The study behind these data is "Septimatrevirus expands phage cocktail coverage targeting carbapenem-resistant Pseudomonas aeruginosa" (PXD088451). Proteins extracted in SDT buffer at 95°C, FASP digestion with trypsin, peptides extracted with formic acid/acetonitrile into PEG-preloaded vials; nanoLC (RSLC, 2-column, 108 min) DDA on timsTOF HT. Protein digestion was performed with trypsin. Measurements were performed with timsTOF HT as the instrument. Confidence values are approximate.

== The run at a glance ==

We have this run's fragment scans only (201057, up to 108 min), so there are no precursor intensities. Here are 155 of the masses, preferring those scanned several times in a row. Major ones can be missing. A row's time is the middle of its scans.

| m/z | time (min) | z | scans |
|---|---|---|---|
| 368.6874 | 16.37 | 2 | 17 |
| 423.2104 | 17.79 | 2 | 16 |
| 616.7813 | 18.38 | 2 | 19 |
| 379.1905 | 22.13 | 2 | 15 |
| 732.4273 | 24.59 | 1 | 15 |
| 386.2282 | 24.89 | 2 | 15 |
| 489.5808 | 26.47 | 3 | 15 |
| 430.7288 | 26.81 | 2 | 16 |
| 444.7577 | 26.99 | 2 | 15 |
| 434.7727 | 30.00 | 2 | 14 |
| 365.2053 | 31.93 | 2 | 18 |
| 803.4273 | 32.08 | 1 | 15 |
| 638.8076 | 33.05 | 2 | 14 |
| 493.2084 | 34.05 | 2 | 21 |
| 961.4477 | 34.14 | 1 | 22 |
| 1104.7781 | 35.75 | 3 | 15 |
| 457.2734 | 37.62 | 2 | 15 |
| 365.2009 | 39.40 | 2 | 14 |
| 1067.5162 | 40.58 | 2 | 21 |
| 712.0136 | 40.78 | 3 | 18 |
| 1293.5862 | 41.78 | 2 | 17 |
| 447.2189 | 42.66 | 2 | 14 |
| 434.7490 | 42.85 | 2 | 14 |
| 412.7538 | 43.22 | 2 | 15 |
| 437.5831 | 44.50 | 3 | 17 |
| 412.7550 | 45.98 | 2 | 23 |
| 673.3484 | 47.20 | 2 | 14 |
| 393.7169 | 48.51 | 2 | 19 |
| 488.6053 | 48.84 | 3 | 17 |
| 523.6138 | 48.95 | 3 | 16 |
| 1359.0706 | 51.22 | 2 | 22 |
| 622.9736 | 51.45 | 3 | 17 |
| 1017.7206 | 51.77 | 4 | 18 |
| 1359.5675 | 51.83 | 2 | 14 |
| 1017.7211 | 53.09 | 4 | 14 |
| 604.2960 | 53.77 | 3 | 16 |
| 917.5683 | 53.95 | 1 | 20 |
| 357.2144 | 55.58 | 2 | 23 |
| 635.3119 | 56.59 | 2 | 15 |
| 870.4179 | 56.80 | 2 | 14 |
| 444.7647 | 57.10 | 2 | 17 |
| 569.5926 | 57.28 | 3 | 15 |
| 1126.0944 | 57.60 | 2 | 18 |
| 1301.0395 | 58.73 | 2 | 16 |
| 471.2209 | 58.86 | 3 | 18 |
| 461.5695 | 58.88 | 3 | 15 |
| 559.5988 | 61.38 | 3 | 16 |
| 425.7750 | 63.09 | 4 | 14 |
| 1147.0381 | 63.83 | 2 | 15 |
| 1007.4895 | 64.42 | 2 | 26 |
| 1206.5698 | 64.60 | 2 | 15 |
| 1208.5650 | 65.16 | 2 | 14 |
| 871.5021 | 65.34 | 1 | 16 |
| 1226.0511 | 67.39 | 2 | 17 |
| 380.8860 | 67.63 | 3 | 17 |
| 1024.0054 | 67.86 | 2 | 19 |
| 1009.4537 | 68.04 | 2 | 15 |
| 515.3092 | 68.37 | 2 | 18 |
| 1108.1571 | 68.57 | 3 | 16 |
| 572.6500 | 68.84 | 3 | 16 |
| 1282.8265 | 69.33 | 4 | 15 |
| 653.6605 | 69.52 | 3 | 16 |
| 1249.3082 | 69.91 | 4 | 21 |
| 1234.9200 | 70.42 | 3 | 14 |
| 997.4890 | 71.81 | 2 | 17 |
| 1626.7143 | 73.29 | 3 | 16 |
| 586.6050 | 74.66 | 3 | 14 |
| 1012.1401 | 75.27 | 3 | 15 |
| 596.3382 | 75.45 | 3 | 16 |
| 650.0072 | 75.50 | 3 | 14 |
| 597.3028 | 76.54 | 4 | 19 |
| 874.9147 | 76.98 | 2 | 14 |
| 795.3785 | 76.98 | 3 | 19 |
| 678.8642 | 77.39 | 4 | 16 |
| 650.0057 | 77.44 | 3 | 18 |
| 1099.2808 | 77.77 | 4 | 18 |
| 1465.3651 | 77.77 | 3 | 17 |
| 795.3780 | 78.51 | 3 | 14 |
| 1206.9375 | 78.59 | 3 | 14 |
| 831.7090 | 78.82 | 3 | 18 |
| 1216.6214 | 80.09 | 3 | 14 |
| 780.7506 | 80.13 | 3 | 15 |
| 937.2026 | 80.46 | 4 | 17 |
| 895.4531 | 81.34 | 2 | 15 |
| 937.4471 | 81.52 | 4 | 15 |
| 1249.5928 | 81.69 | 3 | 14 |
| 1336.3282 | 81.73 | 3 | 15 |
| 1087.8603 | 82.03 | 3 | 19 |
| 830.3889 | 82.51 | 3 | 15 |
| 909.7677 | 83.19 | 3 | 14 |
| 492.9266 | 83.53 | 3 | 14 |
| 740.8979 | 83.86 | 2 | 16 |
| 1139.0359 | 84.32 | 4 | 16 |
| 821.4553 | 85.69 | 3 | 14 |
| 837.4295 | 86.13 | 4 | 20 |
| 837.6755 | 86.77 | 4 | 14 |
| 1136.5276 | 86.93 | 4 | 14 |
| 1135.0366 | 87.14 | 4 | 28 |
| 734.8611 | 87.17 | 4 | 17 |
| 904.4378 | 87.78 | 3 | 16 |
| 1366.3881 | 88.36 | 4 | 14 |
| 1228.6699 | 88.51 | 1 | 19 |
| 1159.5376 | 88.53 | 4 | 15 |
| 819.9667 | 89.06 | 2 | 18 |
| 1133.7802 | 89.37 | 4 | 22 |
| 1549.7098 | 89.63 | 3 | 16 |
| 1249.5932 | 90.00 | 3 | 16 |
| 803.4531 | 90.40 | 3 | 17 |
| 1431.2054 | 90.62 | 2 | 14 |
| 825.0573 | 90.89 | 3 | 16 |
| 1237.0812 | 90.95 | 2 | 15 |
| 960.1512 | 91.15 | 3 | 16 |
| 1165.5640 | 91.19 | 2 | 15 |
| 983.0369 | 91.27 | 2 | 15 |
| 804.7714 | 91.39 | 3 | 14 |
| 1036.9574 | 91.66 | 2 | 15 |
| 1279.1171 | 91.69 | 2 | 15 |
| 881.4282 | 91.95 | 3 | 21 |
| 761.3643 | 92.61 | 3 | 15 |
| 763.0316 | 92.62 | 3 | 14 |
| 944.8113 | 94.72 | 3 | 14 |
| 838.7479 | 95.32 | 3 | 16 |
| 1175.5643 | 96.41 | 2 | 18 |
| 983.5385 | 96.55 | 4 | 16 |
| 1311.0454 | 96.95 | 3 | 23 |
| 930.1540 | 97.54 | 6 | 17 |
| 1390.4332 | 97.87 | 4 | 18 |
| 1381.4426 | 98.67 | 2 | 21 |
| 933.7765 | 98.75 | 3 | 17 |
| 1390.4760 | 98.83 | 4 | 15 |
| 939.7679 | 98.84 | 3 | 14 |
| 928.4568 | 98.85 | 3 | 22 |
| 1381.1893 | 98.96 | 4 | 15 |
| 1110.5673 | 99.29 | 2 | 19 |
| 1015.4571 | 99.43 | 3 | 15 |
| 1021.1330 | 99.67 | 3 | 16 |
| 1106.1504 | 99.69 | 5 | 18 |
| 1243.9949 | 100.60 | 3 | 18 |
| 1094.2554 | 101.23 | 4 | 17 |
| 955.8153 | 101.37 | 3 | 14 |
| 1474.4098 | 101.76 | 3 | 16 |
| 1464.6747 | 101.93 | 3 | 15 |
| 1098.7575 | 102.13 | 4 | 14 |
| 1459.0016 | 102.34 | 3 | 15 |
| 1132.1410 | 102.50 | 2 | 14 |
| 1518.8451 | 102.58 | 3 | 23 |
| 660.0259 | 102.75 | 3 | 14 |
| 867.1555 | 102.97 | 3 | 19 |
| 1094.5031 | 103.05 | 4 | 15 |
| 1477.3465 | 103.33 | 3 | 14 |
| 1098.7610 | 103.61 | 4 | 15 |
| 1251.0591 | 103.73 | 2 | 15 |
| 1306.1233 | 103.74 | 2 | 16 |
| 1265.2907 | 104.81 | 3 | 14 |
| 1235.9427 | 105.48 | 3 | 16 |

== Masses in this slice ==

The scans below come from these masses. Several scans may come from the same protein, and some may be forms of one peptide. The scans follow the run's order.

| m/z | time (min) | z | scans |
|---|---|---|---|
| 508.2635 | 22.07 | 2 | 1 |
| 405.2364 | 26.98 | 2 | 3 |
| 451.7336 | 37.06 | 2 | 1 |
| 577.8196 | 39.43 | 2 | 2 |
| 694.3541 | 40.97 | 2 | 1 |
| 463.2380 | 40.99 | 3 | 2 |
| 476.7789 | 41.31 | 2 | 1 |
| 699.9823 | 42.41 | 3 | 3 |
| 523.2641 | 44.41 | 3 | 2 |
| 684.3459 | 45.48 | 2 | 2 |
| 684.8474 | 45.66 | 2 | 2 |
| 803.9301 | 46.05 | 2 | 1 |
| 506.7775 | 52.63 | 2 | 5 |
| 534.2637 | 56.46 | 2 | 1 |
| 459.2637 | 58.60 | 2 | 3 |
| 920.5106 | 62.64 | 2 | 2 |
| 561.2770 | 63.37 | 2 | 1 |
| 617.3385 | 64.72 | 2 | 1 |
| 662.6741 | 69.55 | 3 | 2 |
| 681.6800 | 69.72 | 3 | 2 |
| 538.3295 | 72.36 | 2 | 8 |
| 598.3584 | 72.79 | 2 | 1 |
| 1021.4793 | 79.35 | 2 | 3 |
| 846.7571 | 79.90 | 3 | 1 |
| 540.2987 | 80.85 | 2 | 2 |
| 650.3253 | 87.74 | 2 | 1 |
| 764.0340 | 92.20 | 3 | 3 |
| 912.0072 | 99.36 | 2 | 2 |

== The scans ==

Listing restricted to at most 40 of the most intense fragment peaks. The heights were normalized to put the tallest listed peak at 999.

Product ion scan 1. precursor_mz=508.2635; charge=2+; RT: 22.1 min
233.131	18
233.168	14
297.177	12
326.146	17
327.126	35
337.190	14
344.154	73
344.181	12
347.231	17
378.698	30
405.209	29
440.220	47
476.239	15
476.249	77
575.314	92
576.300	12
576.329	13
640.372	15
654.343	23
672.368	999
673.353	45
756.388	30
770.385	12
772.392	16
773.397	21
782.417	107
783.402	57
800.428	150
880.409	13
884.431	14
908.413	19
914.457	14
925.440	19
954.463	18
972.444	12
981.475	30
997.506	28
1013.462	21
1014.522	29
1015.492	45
Match: TNQPVATER - very strong, 99%
Peak identities: 326.146 is b3-H2O; 327.126 is b3-NH3; 344.154 is b3; 405.209 is y3; 476.249 is y4; 575.314 is y5; 672.368 is y6; 782.417 is y7-H2O; 783.402 is y7-NH3; 800.428 is y7; 914.457 is y8

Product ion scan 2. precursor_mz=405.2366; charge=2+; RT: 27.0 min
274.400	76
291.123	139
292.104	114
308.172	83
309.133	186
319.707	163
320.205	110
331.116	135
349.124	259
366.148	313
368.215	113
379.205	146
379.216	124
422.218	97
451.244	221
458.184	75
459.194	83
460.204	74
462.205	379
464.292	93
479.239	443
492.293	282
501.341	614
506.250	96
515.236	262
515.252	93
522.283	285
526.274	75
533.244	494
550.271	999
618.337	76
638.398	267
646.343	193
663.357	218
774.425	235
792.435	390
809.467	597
Match: GNHGLAIK - strong, 90%
Protein: DNA-binding protein (A0A6M4B7Q3, Pseudomonas phage Epa15)
Peak identities: 291.123 is b3-H2O; 292.104 is b3-NH3; 308.172 is int(HGL); 309.133 is b3; 319.707 is y6++; 349.124 is b4-NH3; 366.148 is b4; 368.215 is y7-NH3++; 422.218 is int(NHGL); 451.244 is a5; 462.205 is b5-NH3; 479.239 is b5; 501.341 is y5; 522.283 is a6; 533.244 is b6-NH3; 550.271 is b6; 638.398 is y6; 646.343 is b7-NH3; 663.357 is b7; 809.467 is prec

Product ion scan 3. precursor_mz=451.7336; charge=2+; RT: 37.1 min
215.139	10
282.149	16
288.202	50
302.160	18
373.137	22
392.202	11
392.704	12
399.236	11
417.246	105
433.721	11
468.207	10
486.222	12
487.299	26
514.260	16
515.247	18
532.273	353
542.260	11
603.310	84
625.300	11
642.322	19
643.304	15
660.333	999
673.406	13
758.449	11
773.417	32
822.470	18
Match: EIGADEIR - very strong, 99%
Peak identities: 215.139 is a2; 288.202 is y2; 302.160 is y5++; 373.137 is int(GADE); 399.236 is y3-H2O; 417.246 is y3; 468.207 is b5-H2O; 486.222 is b5; 514.260 is y4-H2O; 515.247 is y4-NH3; 532.273 is y4; 603.310 is y5; 642.322 is y6-H2O; 643.304 is y6-NH3; 660.333 is y6; 773.417 is y7

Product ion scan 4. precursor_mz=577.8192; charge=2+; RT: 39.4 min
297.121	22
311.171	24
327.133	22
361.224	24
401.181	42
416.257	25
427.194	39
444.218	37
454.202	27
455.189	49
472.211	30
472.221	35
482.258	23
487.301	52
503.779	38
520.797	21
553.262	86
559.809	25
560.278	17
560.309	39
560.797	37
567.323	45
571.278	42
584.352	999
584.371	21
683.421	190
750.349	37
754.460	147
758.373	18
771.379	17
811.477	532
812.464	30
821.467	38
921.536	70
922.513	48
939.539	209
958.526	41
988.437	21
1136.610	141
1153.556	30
Match: NTQGAVPAGALR - very strong, 99%
Peak identities: 327.133 is b3-NH3; 401.181 is b4; 416.257 is y4; 444.218 is a5; 454.202 is b5-H2O; 455.189 is b5-NH3; 472.211 is b5; 487.301 is y5; 520.797 is y11++; 553.262 is b6-H2O; 567.323 is y6-NH3; 571.278 is b6; 584.352 is y6; 683.421 is y7; 754.460 is y8; 811.477 is y9; 922.513 is y10-NH3; 939.539 is y10

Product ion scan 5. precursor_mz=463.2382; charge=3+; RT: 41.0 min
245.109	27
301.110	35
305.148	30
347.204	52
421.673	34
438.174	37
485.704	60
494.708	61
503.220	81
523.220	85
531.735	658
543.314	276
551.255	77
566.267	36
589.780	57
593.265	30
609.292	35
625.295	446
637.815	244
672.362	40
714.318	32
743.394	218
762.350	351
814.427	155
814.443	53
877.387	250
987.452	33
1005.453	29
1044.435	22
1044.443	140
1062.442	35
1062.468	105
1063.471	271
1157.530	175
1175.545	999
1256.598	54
Match: LVIGQDHYDTAR - very strong, 99%
Peak identities: 347.204 is y3; 438.174 is int(GQDH); 494.708 is y8-NH3++; 503.220 is y8++; 523.220 is y9-NH3++; 531.735 is y9++; 625.295 is y5; 637.815 is y11++; 762.350 is y6; 877.387 is y7; 1005.453 is y8; 1044.443 is y9-H2O; 1062.468 is y9; 1157.530 is y10-H2O; 1175.545 is y10; 1256.598 is y11-H2O

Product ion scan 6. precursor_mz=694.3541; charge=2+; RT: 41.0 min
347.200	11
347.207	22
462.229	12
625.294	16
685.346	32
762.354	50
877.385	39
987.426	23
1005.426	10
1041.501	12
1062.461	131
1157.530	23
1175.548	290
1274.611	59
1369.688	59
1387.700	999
Same neutral mass as scan 5, at another charge and at about the same time. Shared peaks include scan 5's y3, y5, y6, y7, y9 and y10.
Match: LVIGQDHYDTAR - very strong, 99%
Peak identities: 347.207 is y3; 462.229 is y4; 625.294 is y5; 685.346 is prec-H2O++; 762.354 is y6; 877.385 is y7; 987.426 is y8-H2O; 1005.426 is y8; 1041.501 is b9; 1062.461 is y9; 1157.530 is y10-H2O; 1175.548 is y10; 1274.611 is y11; 1387.700 is prec

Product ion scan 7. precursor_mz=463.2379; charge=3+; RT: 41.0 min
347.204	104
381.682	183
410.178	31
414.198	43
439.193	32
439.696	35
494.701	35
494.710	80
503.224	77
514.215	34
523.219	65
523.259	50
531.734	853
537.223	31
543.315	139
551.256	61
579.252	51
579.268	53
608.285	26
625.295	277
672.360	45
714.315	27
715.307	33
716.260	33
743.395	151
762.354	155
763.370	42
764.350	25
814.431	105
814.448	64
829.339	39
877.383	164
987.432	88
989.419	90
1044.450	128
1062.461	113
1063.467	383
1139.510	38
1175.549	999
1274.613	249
Same precursor as scan 5 and at about the same time. Shared peaks include scan 5's y3, y5, y6, y7, y8++, y9, y9++ and y10.
Match: LVIGQDHYDTAR - very strong, 99%
Peak identities: 347.204 is y3; 381.682 is y6++; 414.198 is int(IGQD); 439.193 is y7++; 439.696 is y7++ M+1; 494.710 is y8-NH3++; 503.224 is y8++; 523.219 is y9-NH3++; 531.734 is y9++; 579.268 is y10-H2O++; 625.295 is y5; 762.354 is y6; 877.383 is y7; 987.432 is y8-H2O; 1044.450 is y9-H2O; 1062.461 is y9; 1175.549 is y10; 1274.613 is y11

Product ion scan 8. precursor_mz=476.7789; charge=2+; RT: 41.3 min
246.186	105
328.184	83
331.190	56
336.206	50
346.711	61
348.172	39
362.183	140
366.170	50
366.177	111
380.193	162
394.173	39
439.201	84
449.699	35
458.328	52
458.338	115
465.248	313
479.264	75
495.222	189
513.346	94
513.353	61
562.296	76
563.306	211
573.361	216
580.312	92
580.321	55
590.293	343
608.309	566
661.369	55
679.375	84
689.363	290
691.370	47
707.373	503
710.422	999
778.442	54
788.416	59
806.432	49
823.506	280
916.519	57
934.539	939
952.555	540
Match: ELHDLVVK - very strong, 99%
Protein: DNA-binding protein (A0A6M4B7Q3, Pseudomonas phage Epa15)
Peak identities: 246.186 is y2; 346.711 is y6-H2O++; 362.183 is b3-H2O; 366.177 is int(LHD); 380.193 is b3; 458.338 is y4; 465.248 is int(HDLV); 479.264 is int(LHDL); 495.222 is b4; 573.361 is y5; 580.312 is a5; 590.293 is b5-H2O; 608.309 is b5; 679.375 is a6; 689.363 is b6-H2O; 707.373 is b6; 710.422 is y6; 806.432 is b7; 823.506 is y7; 952.555 is prec

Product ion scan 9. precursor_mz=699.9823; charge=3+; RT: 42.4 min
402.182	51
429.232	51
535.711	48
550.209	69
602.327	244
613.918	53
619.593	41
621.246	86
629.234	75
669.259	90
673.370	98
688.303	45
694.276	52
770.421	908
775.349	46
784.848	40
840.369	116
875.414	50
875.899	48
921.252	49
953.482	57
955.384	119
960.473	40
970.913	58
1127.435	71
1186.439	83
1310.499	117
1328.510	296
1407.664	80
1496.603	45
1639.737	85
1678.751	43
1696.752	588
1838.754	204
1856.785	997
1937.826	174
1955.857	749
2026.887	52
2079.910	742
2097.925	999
Match: AAVC(+57.02)GAC(+57.02)HGADGNSPAPNFPK - very strong, 99%
Peak identities: 402.182 is b4; 429.232 is y8++; 535.711 is b11++; 602.327 is y5; 621.246 is b13++; 673.370 is y6; 770.421 is y7; 784.848 is y15++; 840.369 is y17-NH3++; 953.482 is y9-H2O; 955.384 is b10; 1127.435 is b12; 1310.499 is b14-H2O; 1328.510 is b14; 1496.603 is b16; 1639.737 is y16; 1678.751 is y17-H2O; 1696.752 is y17; 1838.754 is y18-H2O; 1856.785 is y18; 1937.826 is y19-H2O; 1955.857 is y19; 2026.887 is y20; 2097.925 is prec

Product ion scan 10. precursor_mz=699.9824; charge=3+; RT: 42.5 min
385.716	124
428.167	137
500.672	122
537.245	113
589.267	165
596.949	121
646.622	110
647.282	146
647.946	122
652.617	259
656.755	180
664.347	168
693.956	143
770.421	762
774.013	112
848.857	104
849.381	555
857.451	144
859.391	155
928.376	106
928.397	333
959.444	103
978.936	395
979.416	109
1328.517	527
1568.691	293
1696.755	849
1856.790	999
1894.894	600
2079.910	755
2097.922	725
The same precursor as scan 9 and at about the same time. Recurring here: scan 9's b14, y7, y17 and y18.
Match: AAVC(+57.02)GAC(+57.02)HGADGNSPAPNFPK - strong, 90%
Peak identities: 385.716 is y7++; 770.421 is y7; 857.451 is y8; 1328.517 is b14; 1568.691 is y15; 1696.755 is y17; 1856.790 is y18; 2097.922 is prec

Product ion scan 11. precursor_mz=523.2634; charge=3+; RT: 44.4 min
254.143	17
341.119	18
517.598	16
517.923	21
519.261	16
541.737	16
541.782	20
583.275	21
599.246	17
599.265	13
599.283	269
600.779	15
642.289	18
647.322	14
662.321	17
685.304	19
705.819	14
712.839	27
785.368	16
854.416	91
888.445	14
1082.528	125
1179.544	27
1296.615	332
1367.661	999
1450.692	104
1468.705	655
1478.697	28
Match: VTAVDLDRDSYTGR - very strong, 99%
Peak identities: 583.275 is y5; 599.283 is y10++; 854.416 is y7; 1082.528 is y9; 1179.544 is y10-H2O; 1296.615 is y11; 1367.661 is y12; 1450.692 is y13-H2O; 1468.705 is y13

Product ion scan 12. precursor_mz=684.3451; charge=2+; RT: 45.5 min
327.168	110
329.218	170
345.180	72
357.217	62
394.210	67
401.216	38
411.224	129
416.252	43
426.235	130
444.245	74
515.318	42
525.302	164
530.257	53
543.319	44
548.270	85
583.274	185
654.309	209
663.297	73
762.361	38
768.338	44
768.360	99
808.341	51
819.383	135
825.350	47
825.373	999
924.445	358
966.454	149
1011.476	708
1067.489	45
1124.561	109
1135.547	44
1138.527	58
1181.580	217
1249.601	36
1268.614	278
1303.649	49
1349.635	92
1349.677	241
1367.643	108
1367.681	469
Match: VSGLSVGNAGDTYK - very strong, 99%
Peak identities: 329.218 is a4; 345.180 is int(SGLS); 357.217 is b4; 411.224 is y3; 416.252 is a5; 426.235 is b5-H2O; 444.245 is b5; 515.318 is a6; 525.302 is b6-H2O; 543.319 is b6; 583.274 is y5; 654.309 is y6; 768.360 is y7; 808.341 is y8-NH3; 825.373 is y8; 924.445 is y9; 1011.476 is y10; 1124.561 is y11; 1181.580 is y12; 1268.614 is y13; 1367.681 is prec

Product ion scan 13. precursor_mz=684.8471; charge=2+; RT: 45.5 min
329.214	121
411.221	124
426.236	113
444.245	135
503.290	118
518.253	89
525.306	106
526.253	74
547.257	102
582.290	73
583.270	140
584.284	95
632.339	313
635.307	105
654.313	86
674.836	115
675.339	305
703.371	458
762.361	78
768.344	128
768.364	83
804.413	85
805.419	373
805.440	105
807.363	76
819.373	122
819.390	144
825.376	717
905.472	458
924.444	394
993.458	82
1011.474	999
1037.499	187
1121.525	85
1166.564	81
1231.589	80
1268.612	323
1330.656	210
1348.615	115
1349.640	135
Match: VSGLSVGNAGDTYK isolated at M+1 - very strong, 99%
Peak identities: 411.221 is y3; 426.236 is b5-H2O; 444.245 is b5; 525.306 is b6-H2O; 526.253 is y4; 582.290 is y12-H2O++; 583.270 is y5; 654.313 is y6; 675.339 is prec-H2O++; 768.344 is y7; 807.363 is y8-H2O; 825.376 is y8; 924.444 is y9; 993.458 is y10-H2O; 1011.474 is y10; 1268.612 is y13

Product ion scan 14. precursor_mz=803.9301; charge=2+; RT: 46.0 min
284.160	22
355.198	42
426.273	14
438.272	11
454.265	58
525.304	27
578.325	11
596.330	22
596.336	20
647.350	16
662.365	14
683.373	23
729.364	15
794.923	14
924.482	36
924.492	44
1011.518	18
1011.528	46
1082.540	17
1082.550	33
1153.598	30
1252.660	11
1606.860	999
Match: SPVAVAASPVSHESIR - strong, 90%
Peak identities: 284.160 is b3; 355.198 is b4; 426.273 is a5; 438.272 is int(PVAVA); 454.265 is b5; 525.304 is b6; 578.325 is b7-H2O; 596.336 is b7; 662.365 is y13++; 683.373 is b8; 794.923 is prec-H2O++; 924.492 is y8; 1011.518 is y9; 1082.550 is y10; 1153.598 is y11; 1252.660 is y12; 1606.860 is prec

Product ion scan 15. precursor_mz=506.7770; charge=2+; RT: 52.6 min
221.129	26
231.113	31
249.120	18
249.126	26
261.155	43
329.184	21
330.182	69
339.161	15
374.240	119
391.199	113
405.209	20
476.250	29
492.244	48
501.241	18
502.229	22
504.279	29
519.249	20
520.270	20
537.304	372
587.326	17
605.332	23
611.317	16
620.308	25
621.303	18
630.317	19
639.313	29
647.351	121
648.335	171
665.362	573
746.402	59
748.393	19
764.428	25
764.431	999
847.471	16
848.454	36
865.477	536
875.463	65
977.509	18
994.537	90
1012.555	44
Match: FTVQYLNK - very strong, 99%
Peak identities: 221.129 is a2; 231.113 is b2-H2O; 249.126 is b2; 261.155 is y2; 329.184 is int(TVQ); 330.182 is b3-H2O; 374.240 is y3; 391.199 is int(VQY); 476.250 is b4; 492.244 is int(TVQY); 504.279 is int(VQYL); 537.304 is y4; 611.317 is a5; 621.303 is b5-H2O; 639.313 is b5; 648.335 is y5-NH3; 665.362 is y5; 764.431 is y6; 847.471 is y7-H2O; 848.454 is y7-NH3; 865.477 is y7

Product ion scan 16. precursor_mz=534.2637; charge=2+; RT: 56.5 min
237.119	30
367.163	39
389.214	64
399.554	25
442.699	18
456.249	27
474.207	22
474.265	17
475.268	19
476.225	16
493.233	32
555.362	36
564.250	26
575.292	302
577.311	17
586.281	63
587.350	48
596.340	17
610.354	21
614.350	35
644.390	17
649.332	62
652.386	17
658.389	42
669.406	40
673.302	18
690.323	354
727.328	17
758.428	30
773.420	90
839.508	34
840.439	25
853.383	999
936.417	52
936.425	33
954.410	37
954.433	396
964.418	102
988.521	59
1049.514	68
Match: LTYDWVDR - very strong, 99%
Peak identities: 389.214 is y3; 493.233 is b4; 575.292 is y4; 673.302 is y5-NH3; 690.323 is y5; 853.383 is y6; 936.417 is y7-H2O; 954.433 is y7

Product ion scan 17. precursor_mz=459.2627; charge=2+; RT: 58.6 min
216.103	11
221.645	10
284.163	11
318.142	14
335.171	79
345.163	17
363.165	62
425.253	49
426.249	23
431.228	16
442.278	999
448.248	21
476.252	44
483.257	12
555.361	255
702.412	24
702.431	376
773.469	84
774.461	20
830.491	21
Match: SGAFIPGIR - strong, 90%
Peak identities: 221.645 is y4++; 335.171 is a4; 363.165 is b4; 425.253 is y4-NH3; 442.278 is y4; 476.252 is b5; 555.361 is y5; 702.431 is y6; 773.469 is y7; 830.491 is y8

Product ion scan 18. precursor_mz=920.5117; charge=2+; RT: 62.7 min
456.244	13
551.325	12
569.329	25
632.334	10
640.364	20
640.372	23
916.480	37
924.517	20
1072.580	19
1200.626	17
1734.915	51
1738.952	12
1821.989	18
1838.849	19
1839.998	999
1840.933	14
Match: TPIGSIAGAGVGGVAGSAVGGGK - strong, 90%
Peak identities: 456.244 is b5; 551.325 is b6-H2O; 569.329 is b6; 632.334 is y8; 640.364 is b7; 916.480 is y12; 924.517 is b11; 1072.580 is y14; 1200.626 is y16; 1738.952 is y22; 1839.998 is prec

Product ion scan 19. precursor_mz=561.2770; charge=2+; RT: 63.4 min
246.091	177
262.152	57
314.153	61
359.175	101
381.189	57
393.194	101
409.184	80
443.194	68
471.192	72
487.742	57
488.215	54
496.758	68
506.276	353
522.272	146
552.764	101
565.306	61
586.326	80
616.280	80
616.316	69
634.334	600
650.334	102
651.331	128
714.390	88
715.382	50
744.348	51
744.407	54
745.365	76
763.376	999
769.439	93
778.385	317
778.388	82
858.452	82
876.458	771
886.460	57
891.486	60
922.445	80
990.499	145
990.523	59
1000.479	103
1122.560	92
Match: MNIEQIMSR - very strong, 99%
Protein: DNA-binding protein (A0A6M4B7Q3, Pseudomonas phage Epa15)
Peak identities: 246.091 is b2; 262.152 is y2; 359.175 is b3; 393.194 is y3; 471.192 is b4-NH3; 488.215 is b4; 506.276 is y4; 552.764 is prec-NH3++; 616.280 is b5; 616.316 is y5-H2O; 634.334 is y5; 745.365 is y6-H2O; 763.376 is y6; 858.452 is y7-H2O; 876.458 is y7; 990.499 is y8
Likely also present: DLIQQLSM(+15.99)R, 2+, precursor 560.29. Ions: 409.184 is y3; 522.272 is y4; 650.334 is y5; 778.388 is y6

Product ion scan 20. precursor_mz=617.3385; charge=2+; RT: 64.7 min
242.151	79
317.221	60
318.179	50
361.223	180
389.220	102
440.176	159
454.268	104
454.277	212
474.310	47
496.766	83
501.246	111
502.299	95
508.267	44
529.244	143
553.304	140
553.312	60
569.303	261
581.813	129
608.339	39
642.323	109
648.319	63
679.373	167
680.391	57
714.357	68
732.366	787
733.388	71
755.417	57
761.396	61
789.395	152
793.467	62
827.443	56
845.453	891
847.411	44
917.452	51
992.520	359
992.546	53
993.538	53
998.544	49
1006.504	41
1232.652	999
Match: AGLFLYDHLGK - very strong, 99%
Peak identities: 242.151 is b3; 317.221 is y3; 318.179 is int(GLF); 361.223 is a4; 389.220 is b4; 454.277 is y4; 474.310 is a5; 496.766 is y8++; 502.299 is b5; 529.244 is int(LYDH); 553.304 is y9++; 569.303 is y5; 581.813 is y10++; 608.339 is prec-H2O++; 714.357 is y6-H2O; 732.366 is y6; 827.443 is y7-H2O; 845.453 is y7; 917.452 is b8; 992.520 is y8

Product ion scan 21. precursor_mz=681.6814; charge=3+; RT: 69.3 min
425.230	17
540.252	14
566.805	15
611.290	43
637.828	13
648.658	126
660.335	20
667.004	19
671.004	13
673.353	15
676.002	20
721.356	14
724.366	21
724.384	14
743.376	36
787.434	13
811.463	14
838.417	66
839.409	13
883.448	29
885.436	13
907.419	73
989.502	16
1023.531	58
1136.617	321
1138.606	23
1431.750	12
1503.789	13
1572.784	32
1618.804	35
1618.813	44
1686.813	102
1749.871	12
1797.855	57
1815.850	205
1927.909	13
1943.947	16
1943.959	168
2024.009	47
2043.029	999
Match: VKENSYADIK(+57.02)NLADFMK - strong, 90%
Peak identities: 540.252 is y4; 611.290 is y5; 648.658 is y16+++; 660.335 is b11++; 676.002 is prec-NH3+++; 721.356 is b6; 724.366 is y6; 743.376 is y12++; 838.417 is y7; 883.448 is b15++; 907.419 is b8; 1023.531 is y8; 1136.617 is y9; 1503.789 is b13; 1572.784 is y13; 1618.804 is b14; 1686.813 is y14; 1797.855 is y15-H2O; 1815.850 is y15; 1943.959 is y16; 2043.029 is prec

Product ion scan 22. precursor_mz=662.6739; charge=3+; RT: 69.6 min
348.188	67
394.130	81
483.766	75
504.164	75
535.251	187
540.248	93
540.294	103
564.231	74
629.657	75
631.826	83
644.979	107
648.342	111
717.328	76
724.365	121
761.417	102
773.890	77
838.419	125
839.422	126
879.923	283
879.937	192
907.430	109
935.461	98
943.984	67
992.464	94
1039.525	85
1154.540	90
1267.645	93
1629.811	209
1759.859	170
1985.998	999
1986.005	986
Compared with scan 21, this peptide measures about 57.02 Da lighter. The peaks in common include that scan's b8, y4, y6 and y7. Moved by the same mass, divided by the ion's charge: that scan's b11++ to 631.826, y14 to 1629.811, y16+++ to 629.657.
Match: VKENSYADIKNLADFMK - very strong, 99%
Peak identities: 483.766 is y8++; 540.248 is y4; 540.294 is y9++; 629.657 is y16+++; 631.826 is b11++; 724.365 is y6; 838.419 is y7; 839.422 is y7 M+1; 879.923 is y15++; 907.430 is b8; 935.461 is y16-NH3++; 943.984 is y16++; 1629.811 is y14; 1986.005 is prec
Likely also present: AVDDYLIC(+57.02)LDK, 2+, precursor 662.83. Ions: 564.231 is b5; 648.342 is y5; 1039.525 is y8; 1154.540 is y9

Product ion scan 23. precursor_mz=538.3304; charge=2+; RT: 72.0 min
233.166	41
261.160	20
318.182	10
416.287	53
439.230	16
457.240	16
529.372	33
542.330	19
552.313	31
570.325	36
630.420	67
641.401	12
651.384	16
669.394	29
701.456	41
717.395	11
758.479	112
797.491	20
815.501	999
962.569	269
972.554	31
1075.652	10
Match: LFGGATLGLVK - very strong, 99%
Peak identities: 233.166 is a2; 261.160 is b2; 318.182 is b3; 416.287 is y4; 529.372 is y5; 630.420 is y6; 701.456 is y7; 717.395 is b8; 758.479 is y8; 797.491 is y9-H2O; 815.501 is y9; 962.569 is y10; 1075.652 is prec

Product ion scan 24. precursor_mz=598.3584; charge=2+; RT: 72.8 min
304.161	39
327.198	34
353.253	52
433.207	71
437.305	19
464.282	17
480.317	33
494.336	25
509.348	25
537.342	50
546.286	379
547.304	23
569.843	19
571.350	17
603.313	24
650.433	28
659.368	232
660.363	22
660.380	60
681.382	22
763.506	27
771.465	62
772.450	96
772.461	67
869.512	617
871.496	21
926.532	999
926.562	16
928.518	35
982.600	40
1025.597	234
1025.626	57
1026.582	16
Match: GLVGPLIIEER - very strong, 99%
Peak identities: 304.161 is y2; 327.198 is b4; 433.207 is y3; 537.342 is b6; 546.286 is y4; 569.843 is y10++; 650.433 is b7; 659.368 is y5; 763.506 is b8; 772.461 is y6; 869.512 is y7; 926.532 is y8; 1025.597 is y9

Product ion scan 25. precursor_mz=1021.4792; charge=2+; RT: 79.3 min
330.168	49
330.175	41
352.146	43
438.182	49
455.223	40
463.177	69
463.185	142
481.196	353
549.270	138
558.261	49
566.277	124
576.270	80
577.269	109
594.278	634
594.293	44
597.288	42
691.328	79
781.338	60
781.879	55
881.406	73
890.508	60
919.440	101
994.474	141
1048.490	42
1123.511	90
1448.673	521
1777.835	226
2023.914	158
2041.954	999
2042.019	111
Match: TYSELPDLEITC(+57.02)AIC(+57.02)EK - very strong, 99%
Protein: Uncharacterized protein (A0A6M4B7M3, Pseudomonas phage Epa15)
Peak identities: 330.168 is int(SEL); 352.146 is b3; 463.185 is b4-H2O; 481.196 is b4; 549.270 is y4; 576.270 is b5-H2O; 594.278 is b5; 691.328 is b6; 919.440 is b8; 994.474 is y8; 1048.490 is b9; 1123.511 is y9; 1448.673 is y12; 1777.835 is y15; 2041.954 is prec

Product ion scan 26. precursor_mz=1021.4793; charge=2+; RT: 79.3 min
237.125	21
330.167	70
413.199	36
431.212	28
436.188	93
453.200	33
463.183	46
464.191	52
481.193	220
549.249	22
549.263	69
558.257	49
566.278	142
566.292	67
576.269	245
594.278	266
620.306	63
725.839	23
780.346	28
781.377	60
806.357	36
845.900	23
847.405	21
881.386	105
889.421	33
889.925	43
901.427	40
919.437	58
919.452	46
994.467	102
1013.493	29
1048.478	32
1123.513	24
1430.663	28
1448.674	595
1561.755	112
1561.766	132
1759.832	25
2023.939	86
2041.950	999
Same precursor as scan 25 and at about the same time. The peaks in common include scan 25's b4, b5, b8, b9, y4, y8, y9 and y12.
Match: TYSELPDLEITC(+57.02)AIC(+57.02)EK - very strong, 99%
Protein: Uncharacterized protein (A0A6M4B7M3, Pseudomonas phage Epa15)
Peak identities: 237.125 is a2; 330.167 is int(SEL); 436.188 is y3; 453.200 is a4; 463.183 is b4-H2O; 481.193 is b4; 549.263 is y4; 566.278 is a5; 576.269 is b5-H2O; 594.278 is b5; 620.306 is y5; 780.346 is y6; 781.377 is y13++; 806.357 is b7; 845.900 is y14++; 881.386 is y7; 889.421 is y15++; 889.925 is y15++ M+1; 901.427 is b8-H2O; 919.437 is b8; 994.467 is y8; 1048.478 is b9; 1123.513 is y9; 1430.663 is y12-H2O; 1448.674 is y12; 1561.755 is y13; 1759.832 is y15-H2O; 2041.950 is prec

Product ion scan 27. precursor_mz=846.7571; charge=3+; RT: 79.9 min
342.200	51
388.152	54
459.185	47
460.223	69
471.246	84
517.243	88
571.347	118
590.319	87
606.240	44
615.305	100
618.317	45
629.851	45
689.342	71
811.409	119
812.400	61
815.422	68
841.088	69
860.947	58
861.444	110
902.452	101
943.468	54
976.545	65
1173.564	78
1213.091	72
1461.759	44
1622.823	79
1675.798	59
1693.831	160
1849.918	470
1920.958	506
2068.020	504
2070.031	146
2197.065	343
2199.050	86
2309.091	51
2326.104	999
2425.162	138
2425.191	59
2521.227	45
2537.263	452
Match: LVEEFAEVC(+57.02)EAWVYNKPVEVK - very strong, 99%
Protein: DNA-binding protein (A0A6M4B7Q3, Pseudomonas phage Epa15)
Peak identities: 342.200 is b3; 471.246 is b4; 571.347 is y5; 590.319 is a5; 618.317 is b5; 689.342 is b6; 811.409 is y13++; 841.088 is prec-NH3+++; 860.947 is y14++; 861.444 is y14++ M+1; 976.545 is y8; 1213.091 is y20++; 1461.759 is y12; 1849.918 is y15; 1920.958 is y16; 2068.020 is y17; 2197.065 is y18; 2309.091 is y19-NH3; 2326.104 is y19; 2425.162 is y20

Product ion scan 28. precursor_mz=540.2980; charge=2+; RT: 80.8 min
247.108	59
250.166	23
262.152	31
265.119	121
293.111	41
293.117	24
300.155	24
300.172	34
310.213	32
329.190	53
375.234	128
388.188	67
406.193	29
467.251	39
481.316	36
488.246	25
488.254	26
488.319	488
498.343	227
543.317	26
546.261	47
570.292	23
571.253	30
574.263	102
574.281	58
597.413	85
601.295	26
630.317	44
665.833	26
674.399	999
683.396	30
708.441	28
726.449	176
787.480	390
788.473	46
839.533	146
Match: EYLWLLSR - very strong, 99%
Peak identities: 262.152 is y2; 265.119 is a2; 293.111 is b2; 300.172 is int(LW); 329.190 is y5-NH3++; 375.234 is y3; 388.188 is b3-H2O; 406.193 is b3; 488.319 is y4; 574.263 is b4-H2O; 674.399 is y5; 787.480 is y6

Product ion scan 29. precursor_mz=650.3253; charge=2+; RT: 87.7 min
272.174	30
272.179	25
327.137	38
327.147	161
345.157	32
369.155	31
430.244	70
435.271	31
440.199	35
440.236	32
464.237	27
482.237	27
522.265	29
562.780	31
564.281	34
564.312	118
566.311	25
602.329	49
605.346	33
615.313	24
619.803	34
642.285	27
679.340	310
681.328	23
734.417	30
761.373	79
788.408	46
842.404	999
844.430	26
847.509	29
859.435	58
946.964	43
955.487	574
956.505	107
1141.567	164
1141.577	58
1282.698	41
Match: ASWLYDELFR - very strong, 99%
Peak identities: 327.147 is b3-H2O; 345.157 is b3; 435.271 is y3; 564.312 is y4; 679.340 is y5; 842.404 is y6; 955.487 is y7; 1141.567 is y8

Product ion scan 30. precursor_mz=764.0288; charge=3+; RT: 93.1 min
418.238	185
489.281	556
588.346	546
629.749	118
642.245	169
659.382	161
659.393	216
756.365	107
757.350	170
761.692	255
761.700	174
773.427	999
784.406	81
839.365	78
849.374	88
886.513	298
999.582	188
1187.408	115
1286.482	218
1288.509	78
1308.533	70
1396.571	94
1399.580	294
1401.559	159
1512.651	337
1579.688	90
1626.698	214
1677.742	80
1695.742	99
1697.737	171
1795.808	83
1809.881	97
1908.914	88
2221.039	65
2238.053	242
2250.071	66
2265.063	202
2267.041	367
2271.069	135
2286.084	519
Match: not identified

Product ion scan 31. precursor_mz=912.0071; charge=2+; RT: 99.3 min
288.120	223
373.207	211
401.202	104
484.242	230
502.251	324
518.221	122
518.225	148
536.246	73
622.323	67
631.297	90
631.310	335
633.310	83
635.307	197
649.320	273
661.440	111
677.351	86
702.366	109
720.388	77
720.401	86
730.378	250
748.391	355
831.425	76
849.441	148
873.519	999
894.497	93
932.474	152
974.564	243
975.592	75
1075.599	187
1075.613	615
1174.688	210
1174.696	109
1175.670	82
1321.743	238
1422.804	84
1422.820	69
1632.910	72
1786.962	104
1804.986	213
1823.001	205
Match: ATDITFVTTPDLLLFR - very strong, 99%
Peak identities: 288.120 is b3; 373.207 is a4; 401.202 is b4; 484.242 is b5-H2O; 502.251 is b5; 631.310 is b6-H2O; 649.320 is b6; 661.440 is y5; 720.388 is a7; 730.378 is b7-H2O; 748.391 is b7; 831.425 is b8-H2O; 849.441 is b8; 873.519 is y7; 932.474 is b9-H2O; 974.564 is y8; 1075.613 is y9; 1174.688 is y10; 1321.743 is y11; 1422.804 is y12; 1632.910 is y14-H2O; 1823.001 is prec

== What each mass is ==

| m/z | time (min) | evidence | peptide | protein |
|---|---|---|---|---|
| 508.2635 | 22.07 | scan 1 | TNQPVATER | - |
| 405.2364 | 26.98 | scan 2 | GNHGLAIK | DNA-binding protein (A0A6M4B7Q3) |
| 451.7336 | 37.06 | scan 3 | EIGADEIR | - |
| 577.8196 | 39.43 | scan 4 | NTQGAVPAGALR | - |
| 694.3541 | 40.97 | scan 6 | LVIGQDHYDTAR | - |
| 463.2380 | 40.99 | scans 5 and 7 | LVIGQDHYDTAR | - |
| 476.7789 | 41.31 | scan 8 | ELHDLVVK | DNA-binding protein (A0A6M4B7Q3) |
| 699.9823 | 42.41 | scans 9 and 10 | AAVC(+57.02)GAC(+57.02)HGADGNSPAPNFPK | - |
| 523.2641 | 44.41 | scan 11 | VTAVDLDRDSYTGR | - |
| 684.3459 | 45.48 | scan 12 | VSGLSVGNAGDTYK | - |
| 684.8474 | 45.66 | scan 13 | VSGLSVGNAGDTYK isolated at M+1 | - |
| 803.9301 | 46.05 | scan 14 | SPVAVAASPVSHESIR | - |
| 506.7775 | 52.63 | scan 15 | FTVQYLNK | - |
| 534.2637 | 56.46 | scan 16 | LTYDWVDR | - |
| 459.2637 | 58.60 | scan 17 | SGAFIPGIR | - |
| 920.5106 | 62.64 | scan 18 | TPIGSIAGAGVGGVAGSAVGGGK | - |
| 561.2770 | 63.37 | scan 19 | MNIEQIMSR | DNA-binding protein (A0A6M4B7Q3) |
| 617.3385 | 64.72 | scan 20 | AGLFLYDHLGK | - |
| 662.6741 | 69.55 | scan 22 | VKENSYADIKNLADFMK | - |
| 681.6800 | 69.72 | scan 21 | VKENSYADIK(+57.02)NLADFMK | - |
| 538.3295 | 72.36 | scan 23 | LFGGATLGLVK | - |
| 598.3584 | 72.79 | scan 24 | GLVGPLIIEER | - |
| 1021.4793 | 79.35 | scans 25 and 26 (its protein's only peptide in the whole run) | TYSELPDLEITC(+57.02)AIC(+57.02)EK | Uncharacterized protein (A0A6M4B7M3) (rests on one peptide) |
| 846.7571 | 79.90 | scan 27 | LVEEFAEVC(+57.02)EAWVYNKPVEVK | DNA-binding protein (A0A6M4B7Q3) |
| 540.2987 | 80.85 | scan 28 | EYLWLLSR | - |
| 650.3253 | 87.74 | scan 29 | ASWLYDELFR | - |
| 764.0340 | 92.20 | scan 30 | not assigned | - |
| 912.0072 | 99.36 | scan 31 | ATDITFVTTPDLLLFR | - |

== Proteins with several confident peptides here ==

- Scans 2, 8, 19 and 27: 4 peptides of DNA-binding protein (A0A6M4B7Q3, Pseudomonas phage Epa15). These scans cover residues 1-17, 37-57 and 112-119 of its 184 residues.